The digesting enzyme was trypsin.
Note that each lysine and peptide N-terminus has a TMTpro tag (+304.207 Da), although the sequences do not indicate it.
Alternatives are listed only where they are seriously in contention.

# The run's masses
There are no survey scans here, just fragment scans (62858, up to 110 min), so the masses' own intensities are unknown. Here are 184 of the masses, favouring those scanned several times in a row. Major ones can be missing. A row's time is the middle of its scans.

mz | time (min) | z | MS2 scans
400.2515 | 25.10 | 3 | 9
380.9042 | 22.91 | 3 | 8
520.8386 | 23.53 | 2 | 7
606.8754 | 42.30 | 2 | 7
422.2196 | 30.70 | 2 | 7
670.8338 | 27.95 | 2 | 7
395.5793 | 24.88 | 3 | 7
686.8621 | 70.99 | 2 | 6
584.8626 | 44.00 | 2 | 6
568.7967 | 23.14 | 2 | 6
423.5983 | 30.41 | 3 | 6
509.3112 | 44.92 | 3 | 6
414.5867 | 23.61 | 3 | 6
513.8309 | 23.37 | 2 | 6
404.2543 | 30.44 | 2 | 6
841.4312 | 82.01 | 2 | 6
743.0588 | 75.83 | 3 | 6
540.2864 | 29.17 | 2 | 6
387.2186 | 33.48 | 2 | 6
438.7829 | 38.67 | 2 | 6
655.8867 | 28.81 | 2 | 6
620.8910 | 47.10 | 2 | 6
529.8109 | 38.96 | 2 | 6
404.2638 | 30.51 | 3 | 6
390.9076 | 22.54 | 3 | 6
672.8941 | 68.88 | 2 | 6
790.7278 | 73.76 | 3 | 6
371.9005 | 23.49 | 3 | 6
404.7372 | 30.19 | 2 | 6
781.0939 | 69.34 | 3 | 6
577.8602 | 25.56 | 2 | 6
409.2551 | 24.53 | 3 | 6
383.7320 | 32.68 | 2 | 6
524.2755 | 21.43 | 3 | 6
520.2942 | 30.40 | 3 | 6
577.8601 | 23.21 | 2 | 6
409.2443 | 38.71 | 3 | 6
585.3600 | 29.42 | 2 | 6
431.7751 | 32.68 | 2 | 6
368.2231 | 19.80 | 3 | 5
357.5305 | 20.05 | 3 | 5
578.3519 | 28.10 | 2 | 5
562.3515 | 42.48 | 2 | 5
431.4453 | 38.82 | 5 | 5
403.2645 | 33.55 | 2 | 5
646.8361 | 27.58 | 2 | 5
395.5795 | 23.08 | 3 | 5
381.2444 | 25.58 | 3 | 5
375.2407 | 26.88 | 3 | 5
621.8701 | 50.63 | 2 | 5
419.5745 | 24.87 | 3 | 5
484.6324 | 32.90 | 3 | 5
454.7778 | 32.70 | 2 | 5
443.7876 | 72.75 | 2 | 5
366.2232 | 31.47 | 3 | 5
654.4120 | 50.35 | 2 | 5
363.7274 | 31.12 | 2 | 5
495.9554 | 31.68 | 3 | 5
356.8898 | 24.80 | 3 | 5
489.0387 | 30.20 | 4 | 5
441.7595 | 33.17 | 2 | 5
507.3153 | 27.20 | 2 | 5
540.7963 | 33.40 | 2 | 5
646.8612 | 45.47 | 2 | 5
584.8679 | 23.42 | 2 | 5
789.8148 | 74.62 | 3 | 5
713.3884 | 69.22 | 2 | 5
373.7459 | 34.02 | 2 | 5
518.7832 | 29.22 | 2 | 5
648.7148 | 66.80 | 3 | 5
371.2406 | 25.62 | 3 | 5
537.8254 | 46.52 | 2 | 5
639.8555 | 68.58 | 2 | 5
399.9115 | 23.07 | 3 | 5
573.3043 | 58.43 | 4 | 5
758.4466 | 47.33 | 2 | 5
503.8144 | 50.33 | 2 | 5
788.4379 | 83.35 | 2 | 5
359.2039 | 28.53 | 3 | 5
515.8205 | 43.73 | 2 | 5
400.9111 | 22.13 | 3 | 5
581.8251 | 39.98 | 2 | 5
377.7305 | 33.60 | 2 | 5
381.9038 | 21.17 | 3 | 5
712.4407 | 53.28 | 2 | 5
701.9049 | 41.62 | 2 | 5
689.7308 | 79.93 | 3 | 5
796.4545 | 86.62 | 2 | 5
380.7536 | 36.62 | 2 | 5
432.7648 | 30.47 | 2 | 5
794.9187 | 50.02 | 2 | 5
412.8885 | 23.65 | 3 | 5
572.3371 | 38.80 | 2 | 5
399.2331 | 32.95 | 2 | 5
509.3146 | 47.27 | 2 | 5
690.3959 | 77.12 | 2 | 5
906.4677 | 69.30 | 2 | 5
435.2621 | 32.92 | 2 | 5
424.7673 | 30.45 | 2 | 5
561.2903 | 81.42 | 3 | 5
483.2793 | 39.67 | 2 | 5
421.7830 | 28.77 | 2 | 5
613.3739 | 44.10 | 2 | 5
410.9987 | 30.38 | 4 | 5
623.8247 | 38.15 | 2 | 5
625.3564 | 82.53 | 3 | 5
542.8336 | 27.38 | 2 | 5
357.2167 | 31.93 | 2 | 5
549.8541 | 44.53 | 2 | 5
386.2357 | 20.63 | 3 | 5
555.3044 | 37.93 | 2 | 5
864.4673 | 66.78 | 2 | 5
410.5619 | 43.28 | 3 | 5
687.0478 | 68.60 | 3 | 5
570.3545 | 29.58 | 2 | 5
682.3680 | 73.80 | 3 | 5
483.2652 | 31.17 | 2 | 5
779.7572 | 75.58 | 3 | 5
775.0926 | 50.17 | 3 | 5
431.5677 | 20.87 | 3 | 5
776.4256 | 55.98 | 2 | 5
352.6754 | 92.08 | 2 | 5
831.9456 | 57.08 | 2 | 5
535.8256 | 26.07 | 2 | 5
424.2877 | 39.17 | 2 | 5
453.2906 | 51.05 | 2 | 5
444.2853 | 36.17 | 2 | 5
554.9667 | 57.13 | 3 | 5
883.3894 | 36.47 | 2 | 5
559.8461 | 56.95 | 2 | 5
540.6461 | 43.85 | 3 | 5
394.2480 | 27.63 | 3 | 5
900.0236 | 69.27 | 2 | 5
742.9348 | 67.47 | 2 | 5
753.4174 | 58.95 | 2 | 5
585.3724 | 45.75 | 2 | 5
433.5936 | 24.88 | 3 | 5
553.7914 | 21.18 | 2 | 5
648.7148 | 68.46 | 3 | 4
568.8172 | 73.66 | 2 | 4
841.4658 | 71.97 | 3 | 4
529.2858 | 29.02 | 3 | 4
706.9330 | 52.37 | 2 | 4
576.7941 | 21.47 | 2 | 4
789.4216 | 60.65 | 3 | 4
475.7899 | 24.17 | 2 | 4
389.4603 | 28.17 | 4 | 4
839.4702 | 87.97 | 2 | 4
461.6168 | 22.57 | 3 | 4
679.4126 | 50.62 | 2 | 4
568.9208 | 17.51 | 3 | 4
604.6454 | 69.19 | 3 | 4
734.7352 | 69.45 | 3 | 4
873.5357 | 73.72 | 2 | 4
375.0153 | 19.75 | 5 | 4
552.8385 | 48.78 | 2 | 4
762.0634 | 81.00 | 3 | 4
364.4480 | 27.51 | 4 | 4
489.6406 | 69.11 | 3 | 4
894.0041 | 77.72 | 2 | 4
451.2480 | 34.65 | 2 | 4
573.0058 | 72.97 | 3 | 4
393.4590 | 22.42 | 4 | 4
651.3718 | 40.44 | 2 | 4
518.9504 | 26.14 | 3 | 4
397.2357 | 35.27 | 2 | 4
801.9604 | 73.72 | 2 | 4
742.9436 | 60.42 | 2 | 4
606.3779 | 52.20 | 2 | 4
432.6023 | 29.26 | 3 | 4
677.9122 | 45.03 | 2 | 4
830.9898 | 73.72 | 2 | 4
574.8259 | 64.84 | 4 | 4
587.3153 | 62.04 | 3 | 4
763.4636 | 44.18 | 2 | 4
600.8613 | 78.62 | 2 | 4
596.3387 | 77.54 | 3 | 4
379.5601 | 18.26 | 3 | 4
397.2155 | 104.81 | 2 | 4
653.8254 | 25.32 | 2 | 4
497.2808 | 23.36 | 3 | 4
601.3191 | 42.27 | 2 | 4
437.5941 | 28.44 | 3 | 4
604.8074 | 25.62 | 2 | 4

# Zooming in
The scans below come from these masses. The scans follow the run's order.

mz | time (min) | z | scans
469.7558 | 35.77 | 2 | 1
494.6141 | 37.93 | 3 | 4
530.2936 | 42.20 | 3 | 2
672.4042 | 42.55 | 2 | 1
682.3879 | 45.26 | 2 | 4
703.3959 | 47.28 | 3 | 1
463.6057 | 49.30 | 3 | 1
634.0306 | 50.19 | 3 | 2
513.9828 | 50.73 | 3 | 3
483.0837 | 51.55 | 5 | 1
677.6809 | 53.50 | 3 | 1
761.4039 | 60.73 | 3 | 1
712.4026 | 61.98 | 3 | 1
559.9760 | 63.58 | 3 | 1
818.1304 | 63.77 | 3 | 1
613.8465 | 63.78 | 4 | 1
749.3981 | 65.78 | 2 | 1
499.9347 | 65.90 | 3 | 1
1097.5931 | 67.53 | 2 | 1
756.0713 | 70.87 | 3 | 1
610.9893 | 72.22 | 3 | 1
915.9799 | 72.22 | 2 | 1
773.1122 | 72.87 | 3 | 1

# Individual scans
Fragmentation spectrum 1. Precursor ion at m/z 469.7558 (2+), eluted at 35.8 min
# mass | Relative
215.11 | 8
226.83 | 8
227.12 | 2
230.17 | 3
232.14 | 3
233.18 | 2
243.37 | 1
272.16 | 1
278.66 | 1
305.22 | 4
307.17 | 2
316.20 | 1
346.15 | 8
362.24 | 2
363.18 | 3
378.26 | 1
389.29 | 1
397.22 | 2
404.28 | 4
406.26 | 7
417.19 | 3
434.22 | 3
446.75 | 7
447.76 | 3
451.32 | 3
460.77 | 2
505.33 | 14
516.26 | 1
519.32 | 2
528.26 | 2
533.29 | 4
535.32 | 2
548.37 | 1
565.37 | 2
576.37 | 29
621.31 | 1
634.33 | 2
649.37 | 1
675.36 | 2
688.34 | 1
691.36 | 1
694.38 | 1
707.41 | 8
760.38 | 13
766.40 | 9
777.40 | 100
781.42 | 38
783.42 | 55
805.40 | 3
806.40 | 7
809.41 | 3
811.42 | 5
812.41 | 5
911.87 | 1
Likeliest peptide: no confident match

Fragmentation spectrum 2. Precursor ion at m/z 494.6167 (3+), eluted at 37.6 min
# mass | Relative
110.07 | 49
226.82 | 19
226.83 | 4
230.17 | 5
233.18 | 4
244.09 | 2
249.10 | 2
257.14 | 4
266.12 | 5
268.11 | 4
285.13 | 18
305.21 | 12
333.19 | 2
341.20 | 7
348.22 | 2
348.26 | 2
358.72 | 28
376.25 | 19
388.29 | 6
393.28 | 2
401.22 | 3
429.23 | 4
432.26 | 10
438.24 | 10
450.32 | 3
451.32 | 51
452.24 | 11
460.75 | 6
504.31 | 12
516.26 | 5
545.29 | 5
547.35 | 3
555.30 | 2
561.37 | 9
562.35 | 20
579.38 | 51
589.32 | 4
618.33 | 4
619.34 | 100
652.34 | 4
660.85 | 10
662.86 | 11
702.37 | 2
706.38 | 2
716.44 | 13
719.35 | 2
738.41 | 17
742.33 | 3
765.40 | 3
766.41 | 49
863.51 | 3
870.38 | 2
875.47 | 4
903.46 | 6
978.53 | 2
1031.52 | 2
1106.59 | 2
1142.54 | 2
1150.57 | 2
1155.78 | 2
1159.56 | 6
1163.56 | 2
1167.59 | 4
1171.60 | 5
Likeliest peptide: AQDFHQK
Confidence in the match: 0.99
Next best: n/a
Annotated peaks:
H immonium: 110.07
internal QD: 244.09
internal FH-CO: 257.14
internal HQ: 266.12
internal FH: 285.13
cleaved tag: 305.21
a(1): 348.26
y(3)^2: 358.72
b(1): 376.25
y(4)^2: 432.26
y(1): 451.32
b(5)^2: 452.24
b(2): 504.31
b(6)^2: 516.26
y(6)-NH3^2: 545.29
y(2)-H2O: 561.37
y(2)-NH3: 562.35
y(2): 579.38
b(3): 619.34
y(3): 716.44
a(4): 738.41
b(4): 766.41
y(4): 863.51
a(5): 875.47
b(5): 903.46
y(5): 978.53
b(6): 1031.52
y(6): 1106.59

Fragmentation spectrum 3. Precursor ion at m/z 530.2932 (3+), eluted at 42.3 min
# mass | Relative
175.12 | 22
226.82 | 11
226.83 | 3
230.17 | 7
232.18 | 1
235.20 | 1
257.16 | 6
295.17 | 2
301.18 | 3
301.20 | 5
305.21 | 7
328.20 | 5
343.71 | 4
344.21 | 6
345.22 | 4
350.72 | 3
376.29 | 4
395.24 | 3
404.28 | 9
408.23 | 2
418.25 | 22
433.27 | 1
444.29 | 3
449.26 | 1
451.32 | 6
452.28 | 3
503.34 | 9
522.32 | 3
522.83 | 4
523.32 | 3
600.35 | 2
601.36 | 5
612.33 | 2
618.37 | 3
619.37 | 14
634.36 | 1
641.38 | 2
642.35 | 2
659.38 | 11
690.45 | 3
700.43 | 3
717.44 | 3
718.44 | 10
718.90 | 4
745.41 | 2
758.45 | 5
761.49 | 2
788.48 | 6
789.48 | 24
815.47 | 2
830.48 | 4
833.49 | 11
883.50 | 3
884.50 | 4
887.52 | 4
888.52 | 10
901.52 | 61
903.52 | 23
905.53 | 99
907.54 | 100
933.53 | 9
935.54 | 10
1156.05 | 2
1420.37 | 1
Likeliest peptide: no peptide assigned

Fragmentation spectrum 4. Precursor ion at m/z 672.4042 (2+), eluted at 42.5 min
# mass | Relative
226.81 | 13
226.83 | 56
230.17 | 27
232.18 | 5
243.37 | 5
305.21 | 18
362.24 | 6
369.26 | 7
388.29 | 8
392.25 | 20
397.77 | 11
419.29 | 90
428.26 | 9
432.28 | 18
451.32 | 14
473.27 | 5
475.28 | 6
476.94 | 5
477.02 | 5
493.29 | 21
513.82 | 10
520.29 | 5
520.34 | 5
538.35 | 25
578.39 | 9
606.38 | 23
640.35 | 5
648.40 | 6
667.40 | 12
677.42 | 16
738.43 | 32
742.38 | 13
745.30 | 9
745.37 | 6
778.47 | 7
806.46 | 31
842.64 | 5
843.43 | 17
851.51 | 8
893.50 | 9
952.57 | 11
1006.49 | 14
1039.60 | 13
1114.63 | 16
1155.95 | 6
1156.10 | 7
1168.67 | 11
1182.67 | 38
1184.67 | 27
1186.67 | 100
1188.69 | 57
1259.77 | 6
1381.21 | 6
Likeliest peptide: unidentified

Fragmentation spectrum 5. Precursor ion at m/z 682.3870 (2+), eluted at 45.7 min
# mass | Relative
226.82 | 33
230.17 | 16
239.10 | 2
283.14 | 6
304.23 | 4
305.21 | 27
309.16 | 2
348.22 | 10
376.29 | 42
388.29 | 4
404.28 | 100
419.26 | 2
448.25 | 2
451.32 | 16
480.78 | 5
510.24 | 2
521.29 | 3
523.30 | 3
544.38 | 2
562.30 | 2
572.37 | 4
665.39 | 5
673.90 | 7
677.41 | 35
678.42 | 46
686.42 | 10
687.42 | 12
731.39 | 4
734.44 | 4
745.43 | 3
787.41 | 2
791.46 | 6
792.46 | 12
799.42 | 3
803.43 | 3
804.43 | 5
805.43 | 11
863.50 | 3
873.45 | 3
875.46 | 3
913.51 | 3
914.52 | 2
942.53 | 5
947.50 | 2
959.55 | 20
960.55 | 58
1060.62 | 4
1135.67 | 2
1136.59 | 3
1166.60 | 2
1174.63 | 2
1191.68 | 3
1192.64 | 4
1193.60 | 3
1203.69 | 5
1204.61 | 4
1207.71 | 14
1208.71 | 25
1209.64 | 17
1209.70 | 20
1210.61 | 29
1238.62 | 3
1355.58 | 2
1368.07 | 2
Likeliest peptide: unassigned
Some peaks fit a peptide that may have been co-isolated: VPANPEK [z=2] - y(1) 451.32, b(3) 572.37, y(3) 677.41, b(4) 686.42, y(4) 791.46, y(6) 959.55

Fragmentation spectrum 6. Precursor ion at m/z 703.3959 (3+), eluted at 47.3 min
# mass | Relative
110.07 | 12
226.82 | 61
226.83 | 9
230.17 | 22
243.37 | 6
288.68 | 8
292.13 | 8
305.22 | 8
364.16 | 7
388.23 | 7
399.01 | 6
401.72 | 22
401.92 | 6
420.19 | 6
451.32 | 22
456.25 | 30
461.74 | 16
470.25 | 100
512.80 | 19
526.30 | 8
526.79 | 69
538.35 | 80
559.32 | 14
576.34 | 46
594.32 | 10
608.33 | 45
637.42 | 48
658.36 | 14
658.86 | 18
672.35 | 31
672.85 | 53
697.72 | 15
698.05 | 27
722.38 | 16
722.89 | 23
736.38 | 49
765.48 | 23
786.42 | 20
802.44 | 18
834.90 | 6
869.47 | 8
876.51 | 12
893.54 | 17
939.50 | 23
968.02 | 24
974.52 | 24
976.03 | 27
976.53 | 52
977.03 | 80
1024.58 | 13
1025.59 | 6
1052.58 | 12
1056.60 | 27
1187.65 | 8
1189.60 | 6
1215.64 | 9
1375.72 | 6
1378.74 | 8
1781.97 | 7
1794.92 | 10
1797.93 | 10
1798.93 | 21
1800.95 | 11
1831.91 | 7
Likeliest peptide: RDPEHIYQQVSK
Confidence in the match: 0.99
Next best: n/a
Annotated peaks:
H immonium: 110.07
b(2)^2: 288.68
internal YQ: 292.13
cleaved tag: 305.22
internal PEH: 364.16
b(4)^2: 401.72
internal YQQ: 420.19
y(1): 451.32
b(5)-NH3^2: 461.74
b(5)^2: 470.25
b(6)^2: 526.79
y(2): 538.35
b(2)-NH3: 559.32
b(2): 576.34
b(7)^2: 608.33
y(3): 637.42
b(8)^2: 672.35
parent-NH3^3: 697.72
parent-NH3^3+i: 698.05
b(9)^2: 736.38
y(4): 765.48
b(4): 802.44
y(5)-NH3: 876.51
y(5): 893.54
b(5): 939.50
a(6): 1024.58
b(6): 1052.58
y(6): 1056.60
a(7): 1187.65
b(7): 1215.64

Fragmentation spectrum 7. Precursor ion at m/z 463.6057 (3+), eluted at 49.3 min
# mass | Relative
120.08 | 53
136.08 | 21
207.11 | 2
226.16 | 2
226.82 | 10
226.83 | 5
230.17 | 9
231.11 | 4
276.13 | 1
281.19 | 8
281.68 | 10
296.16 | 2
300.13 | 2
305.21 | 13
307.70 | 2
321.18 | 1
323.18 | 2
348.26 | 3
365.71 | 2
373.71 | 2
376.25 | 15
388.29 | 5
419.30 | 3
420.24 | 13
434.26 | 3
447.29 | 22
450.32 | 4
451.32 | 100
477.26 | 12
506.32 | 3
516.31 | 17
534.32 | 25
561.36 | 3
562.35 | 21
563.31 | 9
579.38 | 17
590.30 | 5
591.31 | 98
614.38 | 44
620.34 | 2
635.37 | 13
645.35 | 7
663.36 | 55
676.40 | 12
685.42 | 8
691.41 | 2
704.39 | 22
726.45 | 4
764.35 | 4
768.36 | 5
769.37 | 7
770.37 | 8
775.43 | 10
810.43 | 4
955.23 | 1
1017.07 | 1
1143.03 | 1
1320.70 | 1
Likeliest peptide: AASEFQK
Confidence in the match: 0.98
Next best: n/a
Annotated peaks:
F immonium: 120.08
y(1)^2: 226.16
internal FQ: 276.13
y(2)-NH3^2: 281.68
cleaved tag: 305.21
a(1): 348.26
b(1): 376.25
a(2): 419.30
b(2): 447.29
y(1): 451.32
a(3): 506.32
b(3)-H2O: 516.31
b(3): 534.32
y(2)-H2O: 561.36
y(2)-NH3: 562.35
y(2): 579.38
a(4): 635.37
b(4)-H2O: 645.35
b(4): 663.36
y(3): 726.45
b(5): 810.43

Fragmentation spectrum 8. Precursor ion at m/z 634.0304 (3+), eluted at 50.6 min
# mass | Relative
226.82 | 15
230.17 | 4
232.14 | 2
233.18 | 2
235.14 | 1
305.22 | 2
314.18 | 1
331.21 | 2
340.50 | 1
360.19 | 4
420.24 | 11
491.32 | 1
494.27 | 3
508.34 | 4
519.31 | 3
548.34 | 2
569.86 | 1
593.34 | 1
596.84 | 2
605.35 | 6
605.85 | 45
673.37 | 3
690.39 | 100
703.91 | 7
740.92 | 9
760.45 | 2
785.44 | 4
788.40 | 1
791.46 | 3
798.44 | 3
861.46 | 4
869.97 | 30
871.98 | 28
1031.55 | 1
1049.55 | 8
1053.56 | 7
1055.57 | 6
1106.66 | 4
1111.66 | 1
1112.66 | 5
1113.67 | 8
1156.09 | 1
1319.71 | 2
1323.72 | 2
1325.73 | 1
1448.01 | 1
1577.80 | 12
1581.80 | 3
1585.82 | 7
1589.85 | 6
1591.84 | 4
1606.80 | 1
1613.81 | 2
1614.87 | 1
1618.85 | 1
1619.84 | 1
Likeliest peptide: DVSGKDPVYVGR
Confidence in the match: 0.99
Next best: n/a
Annotated peaks:
y(2): 232.14
cleaved tag: 305.22
y(3)-NH3: 314.18
y(3): 331.21
internal PVY: 360.19
b(1): 420.24
a(2): 491.32
y(4): 494.27
b(2): 519.31
b(5)^2: 548.34
y(5): 593.34
b(6)-H2O^2: 596.84
b(6)^2: 605.85
y(6)-NH3: 673.37
y(6): 690.39
b(8)^2: 703.91
y(11)^2: 740.92
b(9)^2: 785.44

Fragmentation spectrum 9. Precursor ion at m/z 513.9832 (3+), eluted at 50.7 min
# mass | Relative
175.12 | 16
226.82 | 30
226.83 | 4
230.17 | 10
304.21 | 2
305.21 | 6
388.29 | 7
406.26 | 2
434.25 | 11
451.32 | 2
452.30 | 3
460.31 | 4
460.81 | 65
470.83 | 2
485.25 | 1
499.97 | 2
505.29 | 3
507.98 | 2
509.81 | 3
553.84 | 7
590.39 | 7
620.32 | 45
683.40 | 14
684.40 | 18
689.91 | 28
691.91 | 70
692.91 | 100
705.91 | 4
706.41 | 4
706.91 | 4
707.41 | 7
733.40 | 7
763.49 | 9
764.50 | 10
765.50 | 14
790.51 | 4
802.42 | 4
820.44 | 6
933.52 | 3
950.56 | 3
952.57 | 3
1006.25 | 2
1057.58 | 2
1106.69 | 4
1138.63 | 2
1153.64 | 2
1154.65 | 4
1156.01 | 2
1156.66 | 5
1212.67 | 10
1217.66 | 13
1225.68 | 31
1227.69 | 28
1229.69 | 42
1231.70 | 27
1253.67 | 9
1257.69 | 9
Likeliest peptide: EADLSLKR
Confidence in the match: 0.99
Next best: n/a
Annotated peaks:
y(1): 175.12
y(2)^2: 304.21
cleaved tag: 305.21
a(1): 406.26
b(1): 434.25
y(5)-NH3^2: 452.30
y(5)^2: 460.81
b(2): 505.29
parent-H2O^3: 507.98
y(6)-NH3^2: 509.81
y(7)^2: 553.84
y(2)-NH3: 590.39
b(3): 620.32
b(4): 733.40
y(4)-NH3: 790.51
b(5)-H2O: 802.42
b(5): 820.44
b(6): 933.52
y(7): 1106.69

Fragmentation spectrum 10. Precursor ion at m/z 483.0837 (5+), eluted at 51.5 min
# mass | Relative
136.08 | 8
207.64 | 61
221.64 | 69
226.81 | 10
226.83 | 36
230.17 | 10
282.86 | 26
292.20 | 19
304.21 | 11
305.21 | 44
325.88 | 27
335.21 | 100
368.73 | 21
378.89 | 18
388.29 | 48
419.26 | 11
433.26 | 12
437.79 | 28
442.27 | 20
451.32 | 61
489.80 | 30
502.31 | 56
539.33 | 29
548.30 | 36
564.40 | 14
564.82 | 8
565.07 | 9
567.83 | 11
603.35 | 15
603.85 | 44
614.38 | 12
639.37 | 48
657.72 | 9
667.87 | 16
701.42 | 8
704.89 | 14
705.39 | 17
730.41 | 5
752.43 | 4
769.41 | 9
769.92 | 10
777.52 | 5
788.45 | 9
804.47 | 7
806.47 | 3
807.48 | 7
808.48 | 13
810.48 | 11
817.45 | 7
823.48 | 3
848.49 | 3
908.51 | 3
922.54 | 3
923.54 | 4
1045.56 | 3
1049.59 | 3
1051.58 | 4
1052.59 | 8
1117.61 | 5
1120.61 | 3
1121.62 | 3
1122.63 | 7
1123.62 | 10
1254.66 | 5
Likeliest peptide: HKEMAEVLEERK
Confidence in the match: 0.99
Next best: n/a
Annotated peaks:
b(1)^2: 221.64
b(2)^3: 292.20
y(2)^2: 304.21
cleaved tag: 305.21
b(3)^3: 335.21
y(3)^2: 368.73
b(4)^3: 378.89
y(4)^2: 433.26
b(2)^2: 437.79
b(1): 442.27
y(1): 451.32
y(5)^2: 489.80
b(3)^2: 502.31
y(6)^2: 539.33
b(4)^2: 567.83
b(5)^2: 603.35
y(7)^2: 603.85
y(8)^2: 639.37
b(6)^2: 667.87
y(9)^2: 704.89
y(9)^2+i: 705.39
y(10)^2: 769.41
y(10)^2+i: 769.92
parent^3: 804.47

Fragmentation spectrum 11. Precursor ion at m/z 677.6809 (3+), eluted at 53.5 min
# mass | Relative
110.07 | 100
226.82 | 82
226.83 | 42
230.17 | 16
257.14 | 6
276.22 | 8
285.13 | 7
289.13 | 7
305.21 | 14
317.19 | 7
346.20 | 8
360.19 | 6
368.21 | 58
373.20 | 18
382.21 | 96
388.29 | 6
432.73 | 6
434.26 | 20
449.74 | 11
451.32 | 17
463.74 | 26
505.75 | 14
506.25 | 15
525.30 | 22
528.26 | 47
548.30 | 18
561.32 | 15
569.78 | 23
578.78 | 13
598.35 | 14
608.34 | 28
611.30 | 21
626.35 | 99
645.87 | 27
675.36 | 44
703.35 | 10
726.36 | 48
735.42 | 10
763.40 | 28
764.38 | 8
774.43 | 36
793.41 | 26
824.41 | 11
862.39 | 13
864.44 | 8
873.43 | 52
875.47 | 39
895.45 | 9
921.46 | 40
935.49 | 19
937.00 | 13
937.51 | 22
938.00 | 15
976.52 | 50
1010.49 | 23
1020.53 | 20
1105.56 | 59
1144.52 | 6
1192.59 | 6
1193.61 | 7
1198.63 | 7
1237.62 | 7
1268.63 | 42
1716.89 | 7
Likeliest peptide: YGTHYETTVNGVVMR
Confidence in the match: 0.99
Next best: n/a
Annotated peaks:
H immonium: 110.07
y(2)-NH3: 289.13
cleaved tag: 305.21
b(4)-H2O^2: 373.20
b(4)^2: 382.21
b(5)^2: 463.74
b(2): 525.30
b(6)^2: 528.26
y(5): 561.32
b(7)-H2O^2: 569.78
b(7)^2: 578.78
a(3): 598.35
b(3)-H2O: 608.34
b(3): 626.35
y(6): 675.36
y(12)^2: 703.35
b(4): 763.40
y(7): 774.43
y(8): 875.47
y(9): 976.52
y(10): 1105.56
y(11): 1268.63

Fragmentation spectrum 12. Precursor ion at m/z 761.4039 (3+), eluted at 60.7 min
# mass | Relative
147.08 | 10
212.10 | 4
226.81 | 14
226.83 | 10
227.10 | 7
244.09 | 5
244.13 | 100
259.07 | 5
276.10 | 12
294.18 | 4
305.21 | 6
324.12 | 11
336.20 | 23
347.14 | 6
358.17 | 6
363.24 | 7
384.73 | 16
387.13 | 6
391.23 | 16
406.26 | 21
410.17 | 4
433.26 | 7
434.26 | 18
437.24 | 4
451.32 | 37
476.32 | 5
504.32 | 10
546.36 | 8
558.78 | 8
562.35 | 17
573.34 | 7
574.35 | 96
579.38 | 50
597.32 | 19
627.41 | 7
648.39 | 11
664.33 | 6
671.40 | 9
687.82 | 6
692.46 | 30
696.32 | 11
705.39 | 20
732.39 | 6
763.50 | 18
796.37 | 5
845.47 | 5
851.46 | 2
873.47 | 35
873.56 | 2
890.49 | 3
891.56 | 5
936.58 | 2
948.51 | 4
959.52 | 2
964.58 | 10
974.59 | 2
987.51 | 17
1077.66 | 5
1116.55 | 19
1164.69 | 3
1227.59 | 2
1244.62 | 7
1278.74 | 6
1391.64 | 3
Likeliest peptide: EYYLNEQM(ox)QAIQK
Confidence in the match: 0.99
Next best: n/a
Annotated peaks:
cleaved tag: 305.21
internal M(ox)QA: 347.14
a(1): 406.26
b(1): 434.26
y(1): 451.32
y(2)-NH3: 562.35
y(2): 579.38
b(2): 597.32
y(3): 692.46
a(3): 732.39
y(4): 763.50
a(4): 845.47
b(4): 873.47
y(5): 891.56
a(5): 959.52
y(6)-CH4SO: 974.59
b(5): 987.51
b(6): 1116.55
b(7)-NH3: 1227.59
b(7): 1244.62
b(8): 1391.64
Probable co-eluting peptide: TPAPPPVLSNPQ [z=2] - y(1) 147.08, y(2) 244.13, y(3) 358.17, b(3) 574.35, b(4) 671.40, y(8) 851.46, y(9) 948.51, b(7) 964.58, b(8) 1077.66, b(9) 1164.69, b(10) 1278.74

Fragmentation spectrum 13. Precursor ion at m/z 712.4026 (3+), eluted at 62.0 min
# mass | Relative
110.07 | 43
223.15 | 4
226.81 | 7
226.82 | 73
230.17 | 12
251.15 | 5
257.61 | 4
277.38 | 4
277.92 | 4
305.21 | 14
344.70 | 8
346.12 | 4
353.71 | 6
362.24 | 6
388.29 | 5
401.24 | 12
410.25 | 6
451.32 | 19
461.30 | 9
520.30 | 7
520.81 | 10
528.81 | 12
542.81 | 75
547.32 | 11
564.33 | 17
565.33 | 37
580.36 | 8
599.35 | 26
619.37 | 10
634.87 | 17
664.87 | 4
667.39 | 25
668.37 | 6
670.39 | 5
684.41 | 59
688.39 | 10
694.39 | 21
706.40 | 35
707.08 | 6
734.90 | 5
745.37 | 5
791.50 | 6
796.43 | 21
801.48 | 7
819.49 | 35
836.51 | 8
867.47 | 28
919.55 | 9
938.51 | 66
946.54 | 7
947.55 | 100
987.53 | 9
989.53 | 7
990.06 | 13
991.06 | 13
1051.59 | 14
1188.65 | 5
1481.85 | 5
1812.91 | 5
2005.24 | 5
Likeliest peptide: GVSASIQHIAAESEK
Confidence in the match: 0.99
Next best: n/a
Annotated peaks:
H immonium: 110.07
internal HI-CO: 223.15
internal HI: 251.15
cleaved tag: 305.21
b(1): 362.24
y(1): 451.32
b(2): 461.30
b(8)^2: 542.81
y(2): 580.36
b(9)^2: 599.35
b(4): 619.37
b(10)^2: 634.87
y(3): 667.39
b(11)^2: 670.39
b(5)-H2O: 688.39
b(5): 706.40
b(12)^2: 734.90
a(6): 791.50
y(4): 796.43
b(6)-H2O: 801.48
b(6): 819.49
y(5): 867.47
a(7): 919.55
y(6): 938.51
b(7): 947.55
y(7): 1051.59
y(8): 1188.65

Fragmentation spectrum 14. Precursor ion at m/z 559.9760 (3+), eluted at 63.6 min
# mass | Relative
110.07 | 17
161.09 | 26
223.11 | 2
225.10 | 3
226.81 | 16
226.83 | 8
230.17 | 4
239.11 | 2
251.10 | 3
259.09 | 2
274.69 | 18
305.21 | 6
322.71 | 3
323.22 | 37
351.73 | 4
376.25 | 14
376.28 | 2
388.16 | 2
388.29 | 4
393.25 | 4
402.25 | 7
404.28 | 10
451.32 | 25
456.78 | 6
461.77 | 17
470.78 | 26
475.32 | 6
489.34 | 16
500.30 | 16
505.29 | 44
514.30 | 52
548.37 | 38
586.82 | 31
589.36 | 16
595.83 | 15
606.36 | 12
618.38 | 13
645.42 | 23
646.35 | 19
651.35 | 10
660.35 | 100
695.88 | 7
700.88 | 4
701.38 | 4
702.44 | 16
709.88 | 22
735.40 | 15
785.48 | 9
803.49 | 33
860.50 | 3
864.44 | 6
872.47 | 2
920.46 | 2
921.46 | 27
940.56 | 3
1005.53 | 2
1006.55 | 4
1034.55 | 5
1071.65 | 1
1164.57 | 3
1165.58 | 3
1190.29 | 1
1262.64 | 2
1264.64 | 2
Likeliest peptide: AVNITHSYEVVAA
Confidence in the match: 0.99
Next best: n/a
Annotated peaks:
H immonium: 110.07
y(2): 161.09
internal SY-CO: 223.11
internal HS: 225.10
internal TH: 239.11
internal SY: 251.10
cleaved tag: 305.21
b(1): 376.25
internal HSY: 388.16
b(6)-H2O^2: 461.77
b(6)^2: 470.78
b(2): 475.32
b(7)-H2O^2: 505.29
b(7)^2: 514.30
b(8)-H2O^2: 586.82
b(3): 589.36
b(8)^2: 595.83
b(9)^2: 660.35
b(10)-H2O^2: 700.88
b(10)-H2O^2+i: 701.38
b(4): 702.44
b(10)^2: 709.88
b(5)-H2O: 785.48
b(5): 803.49
b(6): 940.56
Probable co-eluting peptide: VMAEEGLPPK [z=3] - y(1) 451.32, y(2) 548.37, b(3) 606.36, y(3) 645.42, b(4) 735.40, b(5) 864.44, b(6) 921.46, b(7) 1034.55

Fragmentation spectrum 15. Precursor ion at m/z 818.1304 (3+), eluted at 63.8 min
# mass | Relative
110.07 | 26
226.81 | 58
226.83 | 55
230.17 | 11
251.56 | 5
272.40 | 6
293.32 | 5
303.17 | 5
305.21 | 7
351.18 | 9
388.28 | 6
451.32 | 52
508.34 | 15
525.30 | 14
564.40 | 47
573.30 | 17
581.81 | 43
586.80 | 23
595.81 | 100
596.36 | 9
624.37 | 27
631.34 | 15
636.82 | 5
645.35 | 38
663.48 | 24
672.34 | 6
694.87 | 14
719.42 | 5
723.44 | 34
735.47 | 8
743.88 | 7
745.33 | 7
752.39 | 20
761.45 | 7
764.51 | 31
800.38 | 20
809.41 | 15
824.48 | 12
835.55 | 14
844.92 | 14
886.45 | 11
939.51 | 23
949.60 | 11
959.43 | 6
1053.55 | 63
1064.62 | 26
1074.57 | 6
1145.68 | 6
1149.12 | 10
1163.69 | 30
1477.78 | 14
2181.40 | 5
Likeliest peptide: GYVVTN(deam)NHVVDNATVIK
Confidence in the match: 0.95
Next best: n/a
Annotated peaks:
H immonium: 110.07
cleaved tag: 305.21
internal NHV: 351.18
y(1): 451.32
b(2): 525.30
y(2): 564.40
b(8)-H2O^2: 586.80
b(8)^2: 595.81
a(3): 596.36
b(3): 624.37
b(9)-NH3^2: 636.82
b(9)^2: 645.35
y(3): 663.48
b(10)^2: 694.87
b(4): 723.44
b(11)-NH3^2: 743.88
b(11)^2: 752.39
y(4): 764.51
b(12)^2: 809.41
b(5): 824.48
y(5): 835.55
b(13)^2: 844.92
b(14)-H2O^2: 886.45
b(6): 939.51
y(6): 949.60
b(7): 1053.55
y(7): 1064.62
y(8)-H2O: 1145.68
y(8): 1163.69

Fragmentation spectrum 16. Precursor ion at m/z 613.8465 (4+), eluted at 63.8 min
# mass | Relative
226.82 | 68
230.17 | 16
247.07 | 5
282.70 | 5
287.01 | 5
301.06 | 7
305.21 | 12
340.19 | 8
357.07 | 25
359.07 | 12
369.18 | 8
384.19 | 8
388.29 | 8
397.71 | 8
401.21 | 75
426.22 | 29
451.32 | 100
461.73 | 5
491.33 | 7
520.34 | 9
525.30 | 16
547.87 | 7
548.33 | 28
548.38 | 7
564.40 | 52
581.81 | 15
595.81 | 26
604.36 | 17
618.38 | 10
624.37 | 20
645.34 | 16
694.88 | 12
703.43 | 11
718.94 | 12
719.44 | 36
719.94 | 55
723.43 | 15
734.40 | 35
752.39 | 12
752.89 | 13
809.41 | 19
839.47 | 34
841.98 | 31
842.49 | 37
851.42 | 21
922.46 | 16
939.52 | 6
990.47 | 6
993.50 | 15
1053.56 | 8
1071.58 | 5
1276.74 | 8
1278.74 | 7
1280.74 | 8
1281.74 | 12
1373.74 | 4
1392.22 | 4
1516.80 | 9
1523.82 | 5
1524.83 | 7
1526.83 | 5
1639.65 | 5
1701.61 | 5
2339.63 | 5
Same neutral mass as scan 15, in a different charge state and at about the same time. Shared peaks include scan 15's b(7), b(8)^2, b(9)^2, b(10)^2, b(11)^2, b(12)^2, y(1) and y(2).
Likeliest peptide: GYVVTN(deam)NHVVDNATVIK
Confidence in the match: 0.90
Next best: GYVVTNN(deam)HVVDNATVIK, 0.05
The site of the modification is ambiguous.
Annotated peaks, taking the likeliest candidate:
y(2)^2: 282.70
cleaved tag: 305.21
y(1): 451.32
b(2): 525.30
y(2): 564.40
b(8)^2: 595.81
b(3): 624.37
b(9)^2: 645.34
b(10)^2: 694.88
b(4): 723.43
b(11)^2: 752.39
b(11)^2+i: 752.89
b(12)^2: 809.41
b(6): 939.52
b(7): 1053.56

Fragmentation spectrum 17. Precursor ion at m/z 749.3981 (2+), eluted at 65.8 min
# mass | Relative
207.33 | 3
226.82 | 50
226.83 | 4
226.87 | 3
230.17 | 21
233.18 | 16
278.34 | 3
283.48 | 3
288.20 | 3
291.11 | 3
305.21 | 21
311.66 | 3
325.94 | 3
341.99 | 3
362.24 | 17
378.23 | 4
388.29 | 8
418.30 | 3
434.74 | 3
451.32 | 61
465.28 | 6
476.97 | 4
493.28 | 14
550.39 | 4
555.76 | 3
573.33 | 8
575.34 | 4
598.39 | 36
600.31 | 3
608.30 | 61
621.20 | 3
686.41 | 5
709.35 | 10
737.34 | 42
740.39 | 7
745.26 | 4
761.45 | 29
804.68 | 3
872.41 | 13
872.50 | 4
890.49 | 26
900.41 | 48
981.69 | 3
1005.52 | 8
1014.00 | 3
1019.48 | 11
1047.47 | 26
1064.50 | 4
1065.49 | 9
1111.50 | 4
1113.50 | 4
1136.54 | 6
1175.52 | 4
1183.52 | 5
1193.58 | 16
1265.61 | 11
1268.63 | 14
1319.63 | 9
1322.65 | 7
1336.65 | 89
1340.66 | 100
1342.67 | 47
Likeliest peptide: GMDEYFK
Confidence in the match: 0.99
Next best: n/a
Annotated peaks:
cleaved tag: 305.21
b(1): 362.24
y(1): 451.32
a(2): 465.28
b(2): 493.28
y(2): 598.39
b(3): 608.30
a(4): 709.35
b(4): 737.34
parent-H2O^2: 740.39
y(3): 761.45
a(5): 872.41
y(4): 890.49
b(5): 900.41
y(5): 1005.52
a(6): 1019.48
b(6): 1047.47

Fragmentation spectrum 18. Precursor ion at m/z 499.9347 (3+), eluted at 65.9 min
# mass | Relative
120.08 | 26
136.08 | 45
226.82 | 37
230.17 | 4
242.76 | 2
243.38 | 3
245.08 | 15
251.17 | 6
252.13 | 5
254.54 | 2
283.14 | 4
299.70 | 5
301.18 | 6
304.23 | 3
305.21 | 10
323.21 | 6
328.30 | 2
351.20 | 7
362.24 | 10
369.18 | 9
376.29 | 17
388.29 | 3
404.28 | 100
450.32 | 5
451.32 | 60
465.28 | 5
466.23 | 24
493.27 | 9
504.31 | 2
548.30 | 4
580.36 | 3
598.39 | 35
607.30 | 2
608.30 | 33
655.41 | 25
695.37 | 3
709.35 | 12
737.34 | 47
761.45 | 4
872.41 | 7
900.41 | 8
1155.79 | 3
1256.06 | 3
Same neutral mass as scan 17, at another charge and at about the same time. The peaks in common include that scan's b(1), b(2), b(3), b(4), b(5), y(1), y(2) and y(3).
Likeliest peptide: GMDEYFK
Confidence in the match: 0.99
Next best: n/a
Annotated peaks:
F immonium: 120.08
Y immonium: 136.08
internal DE: 245.08
y(2)^2: 299.70
cleaved tag: 305.21
b(1): 362.24
y(1): 451.32
a(2): 465.28
b(2): 493.27
y(2): 598.39
b(3): 608.30
a(4): 709.35
b(4): 737.34
y(3): 761.45
a(5): 872.41
b(5): 900.41

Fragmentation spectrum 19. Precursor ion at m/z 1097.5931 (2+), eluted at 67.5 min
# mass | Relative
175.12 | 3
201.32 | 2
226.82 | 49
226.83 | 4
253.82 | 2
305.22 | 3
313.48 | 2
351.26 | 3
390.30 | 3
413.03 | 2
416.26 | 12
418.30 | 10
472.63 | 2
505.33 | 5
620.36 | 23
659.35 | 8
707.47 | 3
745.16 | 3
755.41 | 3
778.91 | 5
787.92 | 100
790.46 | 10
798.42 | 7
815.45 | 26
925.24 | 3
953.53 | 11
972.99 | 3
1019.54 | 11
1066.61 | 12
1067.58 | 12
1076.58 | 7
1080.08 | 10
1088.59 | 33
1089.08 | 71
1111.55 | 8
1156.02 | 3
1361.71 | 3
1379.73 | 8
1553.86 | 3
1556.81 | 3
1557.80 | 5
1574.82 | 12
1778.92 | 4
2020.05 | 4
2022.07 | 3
Likeliest peptide: LSDGIYLPTDRNEAIGR
Confidence in the match: 0.99
Next best: n/a
Annotated peaks:
y(1): 175.12
cleaved tag: 305.22
a(1): 390.30
y(4): 416.26
b(1): 418.30
b(2): 505.33
b(3): 620.36
y(6): 659.35
y(14)-H2O^2: 778.91
y(14)^2: 787.92
b(5): 790.46
y(7)-NH3: 798.42
y(7): 815.45
b(6): 953.53
b(7): 1066.61
parent-H2O^2: 1088.59
parent-NH3^2: 1089.08
y(10)-NH3: 1111.55
b(10)-H2O: 1361.71
b(10): 1379.73
y(14)-H2O: 1556.81
y(14)-NH3: 1557.80
y(14): 1574.82
b(13): 1778.92
b(16): 2020.05

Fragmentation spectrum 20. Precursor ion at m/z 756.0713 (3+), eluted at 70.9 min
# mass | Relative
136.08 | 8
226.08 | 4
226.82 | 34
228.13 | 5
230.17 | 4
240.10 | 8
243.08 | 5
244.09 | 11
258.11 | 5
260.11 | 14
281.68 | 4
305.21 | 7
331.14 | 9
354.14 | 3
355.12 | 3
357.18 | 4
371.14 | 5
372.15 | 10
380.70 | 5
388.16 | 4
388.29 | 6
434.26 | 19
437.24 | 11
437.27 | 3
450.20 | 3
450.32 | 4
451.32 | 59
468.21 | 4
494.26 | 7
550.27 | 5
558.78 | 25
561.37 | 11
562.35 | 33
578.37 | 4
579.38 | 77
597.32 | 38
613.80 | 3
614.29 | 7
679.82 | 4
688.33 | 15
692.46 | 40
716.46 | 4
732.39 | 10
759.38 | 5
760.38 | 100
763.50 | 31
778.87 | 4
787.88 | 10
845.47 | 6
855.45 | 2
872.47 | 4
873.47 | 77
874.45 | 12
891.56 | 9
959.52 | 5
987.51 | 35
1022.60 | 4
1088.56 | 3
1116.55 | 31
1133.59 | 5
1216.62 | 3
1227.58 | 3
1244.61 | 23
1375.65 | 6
Compared with scan 12, this peptide measures about 16.00 Da lighter. Shared peaks include that scan's b(5), b(6), b(7), y(1), y(2), y(3), y(4) and y(5). Shifted by that mass: that scan's b(8) to 1375.65.
Likeliest peptide: EYYLNEQMQAIQK
Confidence in the match: 0.99
Next best: n/a
Annotated peaks:
Y immonium: 136.08
internal NE-H2O: 226.08
internal LN: 228.13
internal EQ-H2O: 240.10
internal NE: 244.09
internal EQ: 258.11
internal QM: 260.11
y(2)-NH3^2: 281.68
cleaved tag: 305.21
internal MQA: 331.14
internal NEQ-H2O: 354.14
internal LNE: 357.18
internal NEQ: 372.15
internal QMQ: 388.16
b(1): 434.26
y(1): 451.32
y(2)-H2O: 561.37
y(2)-NH3: 562.35
y(2): 579.38
b(2): 597.32
y(3): 692.46
a(3): 732.39
b(3): 760.38
y(4): 763.50
a(4): 845.47
b(4)-H2O: 855.45
b(4): 873.47
y(5): 891.56
a(5): 959.52
b(5): 987.51
y(6): 1022.60
a(6): 1088.56
b(6): 1116.55
a(7): 1216.62
b(7)-NH3: 1227.58
b(7): 1244.61
b(8): 1375.65

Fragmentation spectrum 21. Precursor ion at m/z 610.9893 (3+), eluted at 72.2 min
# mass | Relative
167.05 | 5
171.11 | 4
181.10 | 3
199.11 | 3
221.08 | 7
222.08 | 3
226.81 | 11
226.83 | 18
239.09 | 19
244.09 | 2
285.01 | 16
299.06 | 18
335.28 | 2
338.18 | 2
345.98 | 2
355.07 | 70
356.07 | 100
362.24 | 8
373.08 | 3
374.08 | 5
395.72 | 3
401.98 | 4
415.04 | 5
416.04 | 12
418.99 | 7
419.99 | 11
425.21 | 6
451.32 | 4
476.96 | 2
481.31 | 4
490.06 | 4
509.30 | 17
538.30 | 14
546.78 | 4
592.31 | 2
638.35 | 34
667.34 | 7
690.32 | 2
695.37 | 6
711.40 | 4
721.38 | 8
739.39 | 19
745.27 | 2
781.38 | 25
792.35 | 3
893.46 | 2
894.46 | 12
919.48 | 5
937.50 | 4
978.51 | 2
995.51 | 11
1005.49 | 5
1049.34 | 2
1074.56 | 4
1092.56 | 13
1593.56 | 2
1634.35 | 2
Likeliest peptide: GFETPTINELSYR
Confidence in the match: 0.99
Next best: n/a
Annotated peaks:
y(2): 338.18
b(1): 362.24
y(3): 425.21
a(2): 481.31
b(2): 509.30
y(4): 538.30
y(9)^2: 546.78
b(3): 638.35
y(5): 667.34
a(4): 711.40
b(4)-H2O: 721.38
b(4): 739.39
y(6): 781.38
y(7): 894.46
b(6)-H2O: 919.48
b(6): 937.50
y(8): 995.51
y(9)-H2O: 1074.56
y(9): 1092.56

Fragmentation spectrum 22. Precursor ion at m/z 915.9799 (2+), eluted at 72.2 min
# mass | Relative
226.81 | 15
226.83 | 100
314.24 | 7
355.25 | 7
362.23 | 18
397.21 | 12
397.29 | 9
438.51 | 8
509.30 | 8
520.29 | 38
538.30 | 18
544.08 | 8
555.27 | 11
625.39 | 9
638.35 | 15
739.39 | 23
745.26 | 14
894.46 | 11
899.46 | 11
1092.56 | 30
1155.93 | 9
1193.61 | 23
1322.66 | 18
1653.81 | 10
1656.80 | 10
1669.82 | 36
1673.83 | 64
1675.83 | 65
The same neutral mass as scan 21, in a different charge state and at about the same time. Shared peaks include scan 21's b(1), b(2), b(3), b(4), y(4), y(7) and y(9).
Likeliest peptide: GFETPTINELSYR
Confidence in the match: 0.99
Next best: n/a
Annotated peaks:
b(1): 362.23
b(2): 509.30
y(4)-H2O: 520.29
y(4): 538.30
internal PTINE: 555.27
b(3): 638.35
b(4): 739.39
y(7): 894.46
y(9): 1092.56
y(10): 1193.61
y(11): 1322.66

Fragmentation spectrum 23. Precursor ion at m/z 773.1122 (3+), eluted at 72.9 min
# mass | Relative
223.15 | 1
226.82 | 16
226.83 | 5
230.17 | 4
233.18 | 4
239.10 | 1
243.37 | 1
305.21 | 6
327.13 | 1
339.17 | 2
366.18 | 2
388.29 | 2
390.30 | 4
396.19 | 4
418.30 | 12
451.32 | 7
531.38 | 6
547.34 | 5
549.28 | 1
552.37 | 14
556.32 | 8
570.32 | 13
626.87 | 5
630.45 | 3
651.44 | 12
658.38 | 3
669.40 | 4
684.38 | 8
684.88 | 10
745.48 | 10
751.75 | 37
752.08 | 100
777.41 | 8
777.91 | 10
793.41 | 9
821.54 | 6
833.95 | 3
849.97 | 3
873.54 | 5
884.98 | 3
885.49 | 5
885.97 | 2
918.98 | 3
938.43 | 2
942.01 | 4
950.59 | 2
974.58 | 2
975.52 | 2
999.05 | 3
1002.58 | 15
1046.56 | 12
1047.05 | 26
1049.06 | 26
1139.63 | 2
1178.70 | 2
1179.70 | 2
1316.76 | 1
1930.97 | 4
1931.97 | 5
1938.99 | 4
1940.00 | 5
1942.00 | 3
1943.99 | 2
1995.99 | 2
Likeliest peptide: ILVDQEHLDEGIVTK
Confidence in the match: 0.99
Next best: n/a
Annotated peaks:
cleaved tag: 305.21
internal HLD: 366.18
a(1): 390.30
b(1): 418.30
y(1): 451.32
b(2): 531.38
y(2): 552.37
b(7)^2: 570.32
b(8)^2: 626.87
b(3): 630.45
y(3): 651.44
y(9)^2: 658.38
b(9)^2: 684.38
b(9)^2+i: 684.88
b(4): 745.48
b(11)^2: 777.41
b(11)^2+i: 777.91
y(5): 821.54
b(12)^2: 833.95
b(5): 873.54
y(14)-NH3^2: 942.01
y(6): 950.59
a(6): 974.58
b(6): 1002.58
b(7): 1139.63
y(8): 1178.70
y(8)+i: 1179.70

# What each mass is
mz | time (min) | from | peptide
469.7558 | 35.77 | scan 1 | unknown
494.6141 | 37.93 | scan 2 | AQDFHQK
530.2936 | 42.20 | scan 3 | unknown
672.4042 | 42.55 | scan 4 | unknown
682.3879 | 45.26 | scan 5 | unknown
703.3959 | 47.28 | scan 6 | RDPEHIYQQVSK
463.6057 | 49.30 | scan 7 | AASEFQK
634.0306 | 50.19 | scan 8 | DVSGKDPVYVGR
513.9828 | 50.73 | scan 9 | EADLSLKR
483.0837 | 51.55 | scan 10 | HKEMAEVLEERK
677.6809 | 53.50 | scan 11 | YGTHYETTVNGVVMR
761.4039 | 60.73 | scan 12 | EYYLNEQM(ox)QAIQK
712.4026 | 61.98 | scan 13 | GVSASIQHIAAESEK
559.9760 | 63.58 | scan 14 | AVNITHSYEVVAA
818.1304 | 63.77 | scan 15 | GYVVTN(deam)NHVVDNATVIK
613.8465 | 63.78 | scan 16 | GYVVTN(deam)NHVVDNATVIK (site uncertain)
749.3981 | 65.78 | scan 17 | GMDEYFK
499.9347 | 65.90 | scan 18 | GMDEYFK
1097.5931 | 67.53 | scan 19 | LSDGIYLPTDRNEAIGR
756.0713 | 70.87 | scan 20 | EYYLNEQMQAIQK
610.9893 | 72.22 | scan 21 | GFETPTINELSYR
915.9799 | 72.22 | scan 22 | GFETPTINELSYR
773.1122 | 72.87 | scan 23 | ILVDQEHLDEGIVTK